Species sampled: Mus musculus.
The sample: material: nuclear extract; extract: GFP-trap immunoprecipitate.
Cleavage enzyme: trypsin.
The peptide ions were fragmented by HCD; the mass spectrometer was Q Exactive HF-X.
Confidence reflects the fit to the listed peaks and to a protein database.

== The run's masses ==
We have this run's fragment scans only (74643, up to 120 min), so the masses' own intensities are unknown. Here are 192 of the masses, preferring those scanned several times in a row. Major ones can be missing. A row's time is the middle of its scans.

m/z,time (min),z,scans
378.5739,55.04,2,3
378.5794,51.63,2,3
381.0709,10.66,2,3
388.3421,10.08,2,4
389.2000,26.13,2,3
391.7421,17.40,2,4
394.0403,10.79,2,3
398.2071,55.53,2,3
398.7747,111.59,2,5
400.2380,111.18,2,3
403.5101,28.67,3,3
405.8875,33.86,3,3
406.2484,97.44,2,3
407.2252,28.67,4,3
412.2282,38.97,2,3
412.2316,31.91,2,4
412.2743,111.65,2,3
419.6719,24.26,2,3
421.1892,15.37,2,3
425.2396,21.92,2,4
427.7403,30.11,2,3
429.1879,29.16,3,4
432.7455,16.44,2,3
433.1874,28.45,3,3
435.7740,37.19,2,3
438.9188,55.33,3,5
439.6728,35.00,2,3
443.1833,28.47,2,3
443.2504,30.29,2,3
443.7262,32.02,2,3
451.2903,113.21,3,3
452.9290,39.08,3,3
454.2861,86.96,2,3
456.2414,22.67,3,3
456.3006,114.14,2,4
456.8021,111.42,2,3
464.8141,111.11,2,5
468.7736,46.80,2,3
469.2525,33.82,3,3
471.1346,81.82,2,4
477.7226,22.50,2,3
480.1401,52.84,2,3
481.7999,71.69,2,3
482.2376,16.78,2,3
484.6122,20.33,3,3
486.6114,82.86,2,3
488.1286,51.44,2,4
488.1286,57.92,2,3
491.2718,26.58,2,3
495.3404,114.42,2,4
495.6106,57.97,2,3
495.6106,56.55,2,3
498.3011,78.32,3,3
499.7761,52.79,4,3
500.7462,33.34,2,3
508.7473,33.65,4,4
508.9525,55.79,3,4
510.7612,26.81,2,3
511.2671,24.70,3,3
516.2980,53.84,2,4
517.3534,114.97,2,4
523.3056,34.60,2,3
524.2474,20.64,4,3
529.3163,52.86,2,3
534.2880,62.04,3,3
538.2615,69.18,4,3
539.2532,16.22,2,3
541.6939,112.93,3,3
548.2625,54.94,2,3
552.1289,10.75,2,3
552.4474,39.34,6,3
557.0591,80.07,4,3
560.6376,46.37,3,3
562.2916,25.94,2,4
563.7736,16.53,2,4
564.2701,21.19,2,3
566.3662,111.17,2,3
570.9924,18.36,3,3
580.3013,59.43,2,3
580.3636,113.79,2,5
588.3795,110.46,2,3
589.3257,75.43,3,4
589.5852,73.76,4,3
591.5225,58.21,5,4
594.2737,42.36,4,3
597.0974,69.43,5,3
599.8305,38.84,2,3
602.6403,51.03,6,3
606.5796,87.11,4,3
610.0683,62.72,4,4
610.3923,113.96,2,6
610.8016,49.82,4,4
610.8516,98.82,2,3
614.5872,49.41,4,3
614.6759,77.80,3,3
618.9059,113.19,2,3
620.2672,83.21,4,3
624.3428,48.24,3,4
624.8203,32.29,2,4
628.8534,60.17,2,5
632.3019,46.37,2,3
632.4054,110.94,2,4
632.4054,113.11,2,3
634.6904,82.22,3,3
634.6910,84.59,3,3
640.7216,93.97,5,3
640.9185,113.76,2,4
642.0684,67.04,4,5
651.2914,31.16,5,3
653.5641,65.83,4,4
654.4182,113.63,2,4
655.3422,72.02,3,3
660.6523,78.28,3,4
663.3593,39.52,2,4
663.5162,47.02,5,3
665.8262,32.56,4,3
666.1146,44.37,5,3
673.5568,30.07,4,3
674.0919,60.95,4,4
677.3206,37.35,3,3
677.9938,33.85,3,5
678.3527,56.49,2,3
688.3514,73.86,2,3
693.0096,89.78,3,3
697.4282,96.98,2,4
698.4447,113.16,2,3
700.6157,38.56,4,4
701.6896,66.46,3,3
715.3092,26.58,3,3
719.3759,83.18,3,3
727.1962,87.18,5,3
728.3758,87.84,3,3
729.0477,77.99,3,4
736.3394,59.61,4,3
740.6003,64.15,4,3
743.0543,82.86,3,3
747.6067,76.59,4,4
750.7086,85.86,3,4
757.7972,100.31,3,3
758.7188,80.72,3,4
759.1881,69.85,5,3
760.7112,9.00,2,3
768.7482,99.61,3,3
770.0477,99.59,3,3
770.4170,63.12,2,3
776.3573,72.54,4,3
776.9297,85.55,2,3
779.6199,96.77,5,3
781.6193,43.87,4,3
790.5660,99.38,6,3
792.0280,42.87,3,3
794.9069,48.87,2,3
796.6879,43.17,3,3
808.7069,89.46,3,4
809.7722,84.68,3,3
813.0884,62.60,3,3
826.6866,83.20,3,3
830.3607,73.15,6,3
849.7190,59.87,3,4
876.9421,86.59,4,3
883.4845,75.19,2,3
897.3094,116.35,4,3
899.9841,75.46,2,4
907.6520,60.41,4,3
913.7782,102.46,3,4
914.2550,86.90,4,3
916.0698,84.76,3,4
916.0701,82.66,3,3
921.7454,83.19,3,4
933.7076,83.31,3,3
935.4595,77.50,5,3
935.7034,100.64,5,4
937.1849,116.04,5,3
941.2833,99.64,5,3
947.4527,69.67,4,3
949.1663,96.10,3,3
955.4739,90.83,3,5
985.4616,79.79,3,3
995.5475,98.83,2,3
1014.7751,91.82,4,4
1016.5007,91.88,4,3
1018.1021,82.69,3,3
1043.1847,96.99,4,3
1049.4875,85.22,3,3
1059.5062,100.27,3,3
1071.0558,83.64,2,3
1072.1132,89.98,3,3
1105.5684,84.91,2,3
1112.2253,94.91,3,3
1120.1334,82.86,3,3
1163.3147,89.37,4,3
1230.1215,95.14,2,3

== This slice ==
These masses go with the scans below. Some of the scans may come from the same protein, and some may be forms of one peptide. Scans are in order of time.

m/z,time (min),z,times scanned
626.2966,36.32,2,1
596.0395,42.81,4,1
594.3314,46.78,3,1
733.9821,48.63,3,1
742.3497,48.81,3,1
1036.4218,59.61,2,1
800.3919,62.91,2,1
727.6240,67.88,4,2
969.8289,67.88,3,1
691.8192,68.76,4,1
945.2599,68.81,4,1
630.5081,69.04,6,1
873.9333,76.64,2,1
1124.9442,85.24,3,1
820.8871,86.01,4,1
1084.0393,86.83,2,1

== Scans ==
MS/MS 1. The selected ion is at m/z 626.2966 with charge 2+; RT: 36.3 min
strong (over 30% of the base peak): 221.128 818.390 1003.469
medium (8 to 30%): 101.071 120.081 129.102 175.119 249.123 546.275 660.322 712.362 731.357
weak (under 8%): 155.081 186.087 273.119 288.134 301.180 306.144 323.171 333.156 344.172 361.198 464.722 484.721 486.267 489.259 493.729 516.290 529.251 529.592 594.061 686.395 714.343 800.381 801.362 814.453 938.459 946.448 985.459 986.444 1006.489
ID: TFGQSANGQWR, 99%
Protein: Sentrin-specific protease 1 (Senp1, P59110)
Annotation:
175.119: y(1)
361.198: y(2)
489.259: y(3)
546.275: y(4)
660.322: y(5)
731.357: y(6)
818.390: y(7)
946.448: y(8)
1003.469: y(9)
249.123: b(2)
306.144: b(3)
344.172: y(2)-NH3
529.251: y(4)-NH3
800.381: y(7)-H2O
801.362: y(7)-NH3
464.722: y(8)-H2O²⁺
985.459: y(9)-H2O
986.444: y(9)-NH3
493.729: y(9)-NH3²⁺
288.134: b(3)-H2O
221.128: a(2)
186.087: GQ internal
273.119: GQS internal
333.156: FGQ internal
101.071: imm Q
120.081: imm F

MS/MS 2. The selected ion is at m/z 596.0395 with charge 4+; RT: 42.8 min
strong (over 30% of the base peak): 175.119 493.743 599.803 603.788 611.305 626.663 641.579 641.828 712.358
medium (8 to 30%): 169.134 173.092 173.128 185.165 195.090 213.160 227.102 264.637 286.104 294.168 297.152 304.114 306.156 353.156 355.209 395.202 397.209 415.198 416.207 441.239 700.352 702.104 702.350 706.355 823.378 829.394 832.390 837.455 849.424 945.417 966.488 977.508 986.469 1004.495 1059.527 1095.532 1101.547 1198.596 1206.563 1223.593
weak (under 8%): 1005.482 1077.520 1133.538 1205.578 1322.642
ID: RHFSTAEETVQEEEKEIYR, 99%
Protein: Sentrin-specific protease 1 (Senp1, P59110)
Annotation:
175.119: y(1)
837.455: y(6)
966.488: y(7)
1095.532: y(8)
1223.593: y(9)
712.358: y(11)²⁺
294.168: b(2)
441.239: b(3)
264.637: b(4)²⁺
700.352: b(6)
829.394: b(7)
415.198: b(7)²⁺
1077.520: y(8)-H2O
1205.578: y(9)-H2O
1206.563: y(9)-NH3
603.788: y(9)-NH3²⁺
832.390: y(13)-H2O²⁺
611.305: b(5)-H2O
306.156: b(5)-H2O²⁺

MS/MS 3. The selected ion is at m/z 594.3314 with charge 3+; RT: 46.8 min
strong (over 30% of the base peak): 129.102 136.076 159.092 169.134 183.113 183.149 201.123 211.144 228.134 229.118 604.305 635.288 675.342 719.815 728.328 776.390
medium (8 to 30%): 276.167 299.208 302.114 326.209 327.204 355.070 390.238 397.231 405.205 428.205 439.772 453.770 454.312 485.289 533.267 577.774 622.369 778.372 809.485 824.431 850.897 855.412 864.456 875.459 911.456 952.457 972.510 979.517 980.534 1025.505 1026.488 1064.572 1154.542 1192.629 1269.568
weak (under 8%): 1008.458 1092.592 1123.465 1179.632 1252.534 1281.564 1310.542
ID: VPLEKEIPVTAAQETR, 99%
Protein: Sentrin-specific protease 1 (Senp1, P59110)
Annotation:
276.167: y(2)
405.205: y(3)
533.267: y(4)
604.305: y(5)
675.342: y(6)
776.390: y(7)
875.459: y(8)
972.510: y(9)
809.485: b(7)
453.770: b(8)²⁺
169.134: a(2)
Further peaks fit a co-eluting peptide: GGLVWDENSSDGRYVK (3+, m/z 594.62): b(3) 228.134, b(4) 327.204, y(5) 622.369, y(7) 824.431, y(8) 911.456, y(9) 1025.505, y(10) 1154.542, y(11) 1269.568

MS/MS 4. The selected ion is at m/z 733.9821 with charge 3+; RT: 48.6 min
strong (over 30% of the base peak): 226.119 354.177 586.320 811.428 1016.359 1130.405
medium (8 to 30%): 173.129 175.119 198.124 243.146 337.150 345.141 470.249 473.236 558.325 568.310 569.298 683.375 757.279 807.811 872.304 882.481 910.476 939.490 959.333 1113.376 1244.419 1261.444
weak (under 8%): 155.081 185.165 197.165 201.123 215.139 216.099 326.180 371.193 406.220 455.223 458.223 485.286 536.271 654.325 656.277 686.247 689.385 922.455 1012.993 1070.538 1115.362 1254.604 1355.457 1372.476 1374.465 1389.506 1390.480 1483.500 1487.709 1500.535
ID: unidentified

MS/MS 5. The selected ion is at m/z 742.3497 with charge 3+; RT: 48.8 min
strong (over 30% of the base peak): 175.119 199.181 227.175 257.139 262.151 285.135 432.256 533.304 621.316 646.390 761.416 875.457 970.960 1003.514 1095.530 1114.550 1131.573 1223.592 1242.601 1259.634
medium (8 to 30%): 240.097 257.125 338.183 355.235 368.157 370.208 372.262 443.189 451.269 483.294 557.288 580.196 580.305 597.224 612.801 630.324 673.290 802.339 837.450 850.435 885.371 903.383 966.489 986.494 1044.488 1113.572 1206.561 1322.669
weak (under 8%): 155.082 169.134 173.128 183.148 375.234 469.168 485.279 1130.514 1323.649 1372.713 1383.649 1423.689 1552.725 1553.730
Against scan 2, this peptide measures about 156.10 Da lighter. Shared peaks include that scan's y(1), y(6), y(7), y(8) and y(9). Moved by the same mass: scan 2's b(3) to 285.135 (b(2) here), b(7) to 673.290 (b(6) here).
ID: HFSTAEETVQEEEKEIYR, 99%
Protein: Sentrin-specific protease 1 (Senp1, P59110)
Annotation:
175.119: y(1)
338.183: y(2)
451.269: y(3)
580.305: y(4)
837.450: y(6)
966.489: y(7)
1095.530: y(8)
1223.592: y(9)
1322.669: y(10)
1423.689: y(11)
970.960: y(16)²⁺
1044.488: y(17)²⁺
285.135: b(2)
673.290: b(6)
802.339: b(7)
903.383: b(8)
1130.514: b(10)
1206.561: y(9)-NH3
885.371: b(8)-H2O
443.189: b(8)-H2O²⁺
257.139: a(2)

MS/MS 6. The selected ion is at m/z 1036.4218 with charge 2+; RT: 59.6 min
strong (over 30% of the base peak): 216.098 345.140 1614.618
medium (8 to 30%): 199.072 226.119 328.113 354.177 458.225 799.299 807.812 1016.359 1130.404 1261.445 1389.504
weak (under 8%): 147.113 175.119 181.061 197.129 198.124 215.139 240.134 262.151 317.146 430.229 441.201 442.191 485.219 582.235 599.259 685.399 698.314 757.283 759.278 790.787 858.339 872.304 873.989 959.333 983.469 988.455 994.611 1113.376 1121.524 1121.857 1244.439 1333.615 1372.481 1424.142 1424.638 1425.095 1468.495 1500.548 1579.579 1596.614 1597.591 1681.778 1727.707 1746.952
ID: SQEIPQQMNGSD(-18.01)CGM(+15.99)FACK, 30%
Protein: Sentrin-specific protease 1 (Senp1, P59110), if the peptide is right
Annotation:
147.113: y(1)
872.304: y(8)
959.333: y(9)
1016.359: y(10)
1130.404: y(11)
1261.445: y(12)
1389.504: y(13)
759.278: y(14)²⁺
1614.618: y(15)
807.812: y(15)²⁺
1727.707: y(16)
216.098: b(2)
345.140: b(3)
458.225: b(4)
1113.376: y(11)-NH3
1372.481: y(13)-NH3
1500.548: y(14)-NH3
1596.614: y(15)-H2O
1597.591: y(15)-NH3
799.299: y(15)-NH3²⁺
199.072: b(2)-NH3
328.113: b(3)-NH3
441.201: b(4)-NH3
317.146: a(3)
430.229: a(4)
198.124: PQ-CO internal
226.119: PQ internal
354.177: PQQ internal
485.219: PQQM internal
599.259: PQQMN internal

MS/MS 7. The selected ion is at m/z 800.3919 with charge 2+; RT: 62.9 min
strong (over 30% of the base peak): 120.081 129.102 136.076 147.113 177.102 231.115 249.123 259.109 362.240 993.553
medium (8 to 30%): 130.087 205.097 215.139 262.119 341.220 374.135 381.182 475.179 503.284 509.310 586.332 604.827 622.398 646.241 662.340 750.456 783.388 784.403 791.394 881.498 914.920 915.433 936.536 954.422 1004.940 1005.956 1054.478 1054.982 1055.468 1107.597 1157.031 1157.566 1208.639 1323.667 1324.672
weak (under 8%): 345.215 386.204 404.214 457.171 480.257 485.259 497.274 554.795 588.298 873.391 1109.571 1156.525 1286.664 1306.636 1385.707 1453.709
ID: EFDTNGWQLFSKK, 99%
Protein: Sentrin-specific protease 1 (Senp1, P59110)
Annotation:
147.113: y(1)
362.240: y(3)
509.310: y(4)
622.398: y(5)
750.456: y(6)
936.536: y(7)
993.553: y(8)
497.274: y(8)²⁺
1107.597: y(9)
1208.639: y(10)
604.827: y(10)²⁺
1323.667: y(11)
662.340: y(11)²⁺
129.102: y(1)-H2O
130.087: y(1)-NH3
345.215: y(3)-NH3
1306.636: y(11)-NH3
1453.709: y(12)-NH3
259.109: b(2)-H2O
374.135: b(3)-H2O
475.179: b(4)-H2O
646.241: b(6)-H2O
249.123: a(2)
791.394: prec-H2O²⁺
120.081: imm F
1324.672: y(11) M+1

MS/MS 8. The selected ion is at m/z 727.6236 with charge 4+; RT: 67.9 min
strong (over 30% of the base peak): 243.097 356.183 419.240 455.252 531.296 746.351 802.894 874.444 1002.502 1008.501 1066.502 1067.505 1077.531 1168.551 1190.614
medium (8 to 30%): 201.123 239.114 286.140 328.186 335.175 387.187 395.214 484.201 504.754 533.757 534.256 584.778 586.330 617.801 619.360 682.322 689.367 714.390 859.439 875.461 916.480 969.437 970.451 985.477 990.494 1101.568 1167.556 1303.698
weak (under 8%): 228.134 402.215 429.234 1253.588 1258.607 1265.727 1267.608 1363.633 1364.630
ID: THRPPQSGFPEEQLLLSDQQSLPFR, 99%
Protein: Sentrin-specific protease 1 (Senp1, P59110)
Annotation:
419.240: y(3)
619.360: y(5)
990.494: y(8)
1077.531: y(9)
1190.614: y(10)
1303.698: y(11)
239.114: b(2)
395.214: b(3)
1008.501: b(9)
504.754: b(9)²⁺
617.801: b(11)²⁺
1363.633: b(12)
682.322: b(12)²⁺
746.351: b(13)²⁺
802.894: b(14)²⁺
859.439: b(15)²⁺
402.215: y(3)-NH3
429.234: y(7)-H2O²⁺
484.201: PEEQ internal
1364.630: b(12) M+1

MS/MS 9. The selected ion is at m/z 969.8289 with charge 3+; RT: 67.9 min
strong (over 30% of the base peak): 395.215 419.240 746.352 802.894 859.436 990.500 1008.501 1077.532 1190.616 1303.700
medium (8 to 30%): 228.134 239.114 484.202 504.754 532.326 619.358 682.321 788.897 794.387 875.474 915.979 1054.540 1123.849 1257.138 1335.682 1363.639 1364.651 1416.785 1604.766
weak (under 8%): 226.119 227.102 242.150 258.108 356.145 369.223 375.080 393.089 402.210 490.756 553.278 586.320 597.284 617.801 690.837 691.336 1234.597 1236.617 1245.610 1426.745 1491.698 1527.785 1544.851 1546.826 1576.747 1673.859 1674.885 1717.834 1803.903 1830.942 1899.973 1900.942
The same neutral mass as scan 8, at another charge and at about the same time. Shared peaks include that scan's b(14)²⁺, b(15)²⁺, y(3), y(5), y(8), y(9), y(10) and y(11).
ID: THRPPQSGFPEEQLLLSDQQSLPFR, 99%
Protein: Sentrin-specific protease 1 (Senp1, P59110)
Annotation:
419.240: y(3)
532.326: y(4)
619.358: y(5)
875.474: y(7)
990.500: y(8)
1077.532: y(9)
1190.616: y(10)
1303.700: y(11)
1416.785: y(12)
1544.851: y(13)
1899.973: y(16)
1257.138: y(22)²⁺
239.114: b(2)
395.215: b(3)
1008.501: b(9)
504.754: b(9)²⁺
553.278: b(10)²⁺
1234.597: b(11)
617.801: b(11)²⁺
1363.639: b(12)
682.321: b(12)²⁺
1491.698: b(13)
746.352: b(13)²⁺
802.894: b(14)²⁺
859.436: b(15)²⁺
1830.942: b(16)
915.979: b(16)²⁺
402.210: y(3)-NH3
794.387: b(14)-NH3²⁺
1900.942: b(17)-NH3
1236.617: b(22)-NH3²⁺
226.119: PQ internal
227.102: PE internal
242.150: QL internal
258.108: EQ internal
356.145: PEE internal
484.202: PEEQ internal
597.284: PEEQL internal
1364.651: b(12) M+1

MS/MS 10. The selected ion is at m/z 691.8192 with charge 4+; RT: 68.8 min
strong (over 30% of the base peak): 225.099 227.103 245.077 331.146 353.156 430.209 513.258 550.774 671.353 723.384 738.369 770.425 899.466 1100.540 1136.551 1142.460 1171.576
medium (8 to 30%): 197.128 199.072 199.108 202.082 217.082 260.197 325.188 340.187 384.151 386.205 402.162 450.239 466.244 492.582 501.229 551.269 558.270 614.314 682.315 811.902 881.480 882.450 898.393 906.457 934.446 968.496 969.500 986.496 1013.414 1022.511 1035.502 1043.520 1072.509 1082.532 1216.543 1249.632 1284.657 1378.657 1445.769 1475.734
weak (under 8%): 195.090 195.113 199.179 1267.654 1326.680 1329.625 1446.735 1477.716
ID: SHQLTDSEDEFPEITEEMEKEIK, 99%
Protein: Sentrin-specific protease 1 (Senp1, P59110)
Annotation:
260.197: y(2)
906.457: y(7)
1035.502: y(8)
1136.551: y(9)
1249.632: y(10)
1475.734: y(12)
738.369: y(12)²⁺
492.582: y(12)³⁺
811.902: y(13)²⁺
225.099: b(2)
353.156: b(3)
466.244: b(4)
682.315: b(6)
898.393: b(8)
1013.414: b(9)
1142.460: b(10)
340.187: PEI internal

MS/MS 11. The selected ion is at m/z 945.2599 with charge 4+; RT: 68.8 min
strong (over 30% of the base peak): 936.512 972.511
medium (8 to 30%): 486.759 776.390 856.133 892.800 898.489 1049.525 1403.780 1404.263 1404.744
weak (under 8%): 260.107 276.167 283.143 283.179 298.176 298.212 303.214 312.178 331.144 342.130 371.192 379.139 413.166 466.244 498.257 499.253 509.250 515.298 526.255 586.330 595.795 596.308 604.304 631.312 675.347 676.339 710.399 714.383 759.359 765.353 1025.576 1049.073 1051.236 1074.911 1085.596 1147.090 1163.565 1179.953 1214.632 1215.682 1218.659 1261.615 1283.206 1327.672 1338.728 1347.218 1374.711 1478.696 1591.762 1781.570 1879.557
Against scan 3, the neutral mass is about 1997.04 Da heavier. Recurring here: scan 3's y(2), y(5), y(6), y(7) and y(9).
ID: LQEQEHAVLDSVELHLRVPLEKEIPVTAAQETR, 90%
Protein: Sentrin-specific protease 1 (Senp1, P59110)
Annotation:
276.167: y(2)
604.304: y(5)
675.347: y(6)
776.390: y(7)
972.511: y(9)
486.759: y(9)²⁺
1085.596: y(10)
1214.632: y(11)
1025.576: y(18)²⁺
371.192: b(3)
499.253: b(4)
765.353: b(6)
1163.565: b(10)
1478.696: b(13)
1049.073: b(18)²⁺
1218.659: b(21)²⁺
1347.218: b(23)²⁺
898.489: b(23)³⁺
1403.780: b(24)²⁺
759.359: y(7)-NH3
298.176: PVT internal

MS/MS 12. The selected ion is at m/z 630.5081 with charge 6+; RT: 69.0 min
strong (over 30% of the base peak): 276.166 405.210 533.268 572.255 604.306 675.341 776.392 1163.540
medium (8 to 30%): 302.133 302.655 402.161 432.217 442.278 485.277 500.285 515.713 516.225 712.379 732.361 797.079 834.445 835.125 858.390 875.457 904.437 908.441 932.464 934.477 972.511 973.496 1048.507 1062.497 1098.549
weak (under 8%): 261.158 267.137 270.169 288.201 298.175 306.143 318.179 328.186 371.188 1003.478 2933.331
The same neutral mass as scan 11, at another charge and at about the same time. Recurring here: that scan's b(3), y(2), y(5), y(6), y(7) and y(9).
ID: LQEQEHAVLDSVELHLRVPLEKEIPVTAAQETR, 90%
Protein: Sentrin-specific protease 1 (Senp1, P59110)
Annotation:
276.166: y(2)
405.210: y(3)
533.268: y(4)
267.137: y(4)²⁺
604.306: y(5)
302.655: y(5)²⁺
675.341: y(6)
776.392: y(7)
875.457: y(8)
972.511: y(9)
371.188: b(3)
298.175: PVT internal
302.133: DSV internal
328.186: VLD internal

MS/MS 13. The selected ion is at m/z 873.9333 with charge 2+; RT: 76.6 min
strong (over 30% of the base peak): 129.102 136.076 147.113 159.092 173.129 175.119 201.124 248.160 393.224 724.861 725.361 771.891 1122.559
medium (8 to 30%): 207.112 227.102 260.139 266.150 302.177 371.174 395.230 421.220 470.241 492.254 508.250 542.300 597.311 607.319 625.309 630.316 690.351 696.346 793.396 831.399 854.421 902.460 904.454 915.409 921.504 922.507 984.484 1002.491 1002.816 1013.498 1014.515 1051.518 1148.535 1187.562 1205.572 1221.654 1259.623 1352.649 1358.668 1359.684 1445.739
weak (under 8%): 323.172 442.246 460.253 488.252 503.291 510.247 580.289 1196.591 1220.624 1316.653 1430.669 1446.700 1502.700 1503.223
ID: GFPSVHAFNTFFFTK, 99%
Protein: Sentrin-specific protease 1 (Senp1, P59110)
Annotation:
147.113: y(1)
248.160: y(2)
395.230: y(3)
542.300: y(4)
904.454: y(7)
1051.518: y(8)
1122.559: y(9)
1259.623: y(10)
630.316: y(10)²⁺
1358.668: y(11)
1445.739: y(12)
771.891: y(13)²⁺
488.252: b(5)
625.309: b(6)
696.346: b(7)
1205.572: b(11)
1352.649: b(12)
129.102: y(1)-H2O
371.174: b(4)-H2O
470.241: b(5)-H2O
1187.562: b(11)-H2O
460.253: a(5)
597.311: a(6)
421.220: PSVH internal
492.254: PSVHA internal

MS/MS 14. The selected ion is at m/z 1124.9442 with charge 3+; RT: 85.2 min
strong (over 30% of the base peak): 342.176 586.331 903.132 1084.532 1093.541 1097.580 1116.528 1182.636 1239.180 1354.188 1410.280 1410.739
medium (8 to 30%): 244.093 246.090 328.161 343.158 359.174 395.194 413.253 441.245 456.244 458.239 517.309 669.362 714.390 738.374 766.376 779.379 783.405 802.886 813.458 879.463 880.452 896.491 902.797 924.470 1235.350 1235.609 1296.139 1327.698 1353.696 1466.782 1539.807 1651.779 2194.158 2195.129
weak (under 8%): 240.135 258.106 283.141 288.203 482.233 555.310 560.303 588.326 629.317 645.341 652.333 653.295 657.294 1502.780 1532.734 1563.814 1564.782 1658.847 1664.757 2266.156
ID: INNVIDNLIVAPGTFEVQIEEVRQVGSYKK, 60%
Protein: Interleukin enhancer-binding factor 2 (Ilf2, Q9CXY6), if the peptide is right
Annotation:
2194.158: y(19)
1097.580: y(19)²⁺
1182.636: y(21)²⁺
1239.180: y(22)²⁺
1466.782: y(26)²⁺
342.176: b(3)
441.245: b(4)
669.362: b(6)
783.405: b(7)
896.491: b(8)
588.326: y(10)-H2O²⁺
652.333: b(6)-NH3
766.376: b(7)-NH3
879.463: b(8)-NH3
413.253: a(4)
328.161: NNV internal
456.244: IDNL internal

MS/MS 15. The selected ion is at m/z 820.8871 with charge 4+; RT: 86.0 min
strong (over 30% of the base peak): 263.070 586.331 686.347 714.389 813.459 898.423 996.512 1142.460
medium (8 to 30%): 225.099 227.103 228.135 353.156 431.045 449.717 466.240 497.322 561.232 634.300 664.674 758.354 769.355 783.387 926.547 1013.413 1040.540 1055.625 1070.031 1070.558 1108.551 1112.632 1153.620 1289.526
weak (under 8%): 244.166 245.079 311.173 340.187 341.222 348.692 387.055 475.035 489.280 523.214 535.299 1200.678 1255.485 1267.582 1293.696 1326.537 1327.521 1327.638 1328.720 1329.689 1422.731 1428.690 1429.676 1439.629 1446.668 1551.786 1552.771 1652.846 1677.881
Compared with scan 10, the neutral mass is about 516.27 Da heavier. Recurring here: that scan's b(2), b(3), b(4), b(9) and b(10). Shifted by that mass, divided by the ion's charge: that scan's y(7) to 1422.731 (y(11) here), y(8) to 1551.786 (y(12) here), y(9) to 1652.846 (y(13) here), y(12)²⁺ to 996.512 (y(16)²⁺ here), y(12)³⁺ to 664.674 (y(16)³⁺ here).
ID: SHQLTDSEDEFPEITEEMEKEIKNVFR, 90%
Protein: Sentrin-specific protease 1 (Senp1, P59110)
Annotation:
535.299: y(4)
1293.696: y(10)
1422.731: y(11)
1551.786: y(12)
1652.846: y(13)
996.512: y(16)²⁺
664.674: y(16)³⁺
1070.031: y(17)²⁺
225.099: b(2)
353.156: b(3)
466.240: b(4)
769.355: b(7)
1013.413: b(9)
1142.460: b(10)
1289.526: b(11)
340.187: PEI internal
489.280: KNVF internal

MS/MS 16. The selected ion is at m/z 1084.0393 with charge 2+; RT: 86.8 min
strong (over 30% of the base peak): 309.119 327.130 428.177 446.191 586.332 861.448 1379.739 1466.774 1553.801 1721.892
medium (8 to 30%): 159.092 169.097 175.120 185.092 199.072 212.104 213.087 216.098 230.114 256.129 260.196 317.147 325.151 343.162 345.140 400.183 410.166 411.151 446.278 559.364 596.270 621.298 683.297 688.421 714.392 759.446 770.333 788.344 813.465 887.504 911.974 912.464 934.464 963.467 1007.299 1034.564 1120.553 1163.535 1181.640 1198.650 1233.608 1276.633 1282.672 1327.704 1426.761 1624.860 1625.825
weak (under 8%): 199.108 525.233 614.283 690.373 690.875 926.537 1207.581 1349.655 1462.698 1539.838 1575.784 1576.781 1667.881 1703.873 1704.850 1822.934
ID: ESQTPASSPTFFQAELWIK, 99%
Protein: Sentrin-specific protease 1 (Senp1, P59110)
Annotation:
260.196: y(2)
446.278: y(3)
559.364: y(4)
759.446: y(6)
887.504: y(7)
1034.564: y(8)
1181.640: y(9)
1282.672: y(10)
1379.739: y(11)
690.373: y(11)²⁺
1466.774: y(12)
1553.801: y(13)
1624.860: y(14)
1721.892: y(15)
861.448: y(15)²⁺
1822.934: y(16)
911.974: y(16)²⁺
345.140: b(3)
446.191: b(4)
614.283: b(6)
788.344: b(8)
1703.873: y(15)-H2O
1704.850: y(15)-NH3
199.072: b(2)-H2O
327.130: b(3)-H2O
428.177: b(4)-H2O
525.233: b(5)-H2O
596.270: b(6)-H2O
683.297: b(7)-H2O
770.333: b(8)-H2O
317.147: a(3)
169.097: PA internal
185.092: SP internal
199.108: TP internal
212.104: QT-H2O internal
216.098: SQ internal
230.114: QT internal
256.129: PAS internal
343.162: PASS internal
159.092: imm W
690.875: y(11)²⁺ M+1

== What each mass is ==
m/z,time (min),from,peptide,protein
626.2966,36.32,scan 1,TFGQSANGQWR,Senp1
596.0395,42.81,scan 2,RHFSTAEETVQEEEKEIYR,Senp1
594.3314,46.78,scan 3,VPLEKEIPVTAAQETR,Senp1
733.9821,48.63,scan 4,unlabelled,-
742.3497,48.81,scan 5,HFSTAEETVQEEEKEIYR,Senp1
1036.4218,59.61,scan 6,SQEIPQQMNGSD(-18.01)CGM(+15.99)FACK (only a guess),"Senp1, if the peptide is right"
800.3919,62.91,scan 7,EFDTNGWQLFSKK,Senp1
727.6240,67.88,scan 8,THRPPQSGFPEEQLLLSDQQSLPFR,Senp1
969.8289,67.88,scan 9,THRPPQSGFPEEQLLLSDQQSLPFR,Senp1
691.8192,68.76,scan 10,SHQLTDSEDEFPEITEEMEKEIK,Senp1
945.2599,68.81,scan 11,LQEQEHAVLDSVELHLRVPLEKEIPVTAAQETR,Senp1
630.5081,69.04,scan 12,LQEQEHAVLDSVELHLRVPLEKEIPVTAAQETR,Senp1
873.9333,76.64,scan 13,GFPSVHAFNTFFFTK,Senp1
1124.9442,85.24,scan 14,INNVIDNLIVAPGTFEVQIEEVRQVGSYKK (uncertain),"Ilf2, if the peptide is right"
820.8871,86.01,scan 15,SHQLTDSEDEFPEITEEMEKEIKNVFR,Senp1
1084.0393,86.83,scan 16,ESQTPASSPTFFQAELWIK,Senp1

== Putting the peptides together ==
- Scans 1, 2, 3, 5, 7, 8, 9, 10, 11, 12, 13, 15 and 16: 11 peptides of Sentrin-specific protease 1 (Senp1, P59110). These scans cover residues 26-50, 89-99, 177-195, 321-339, 371-403, 406-432, 482-496 and 574-586 of its 640 residues. Scan 6 may belong here too.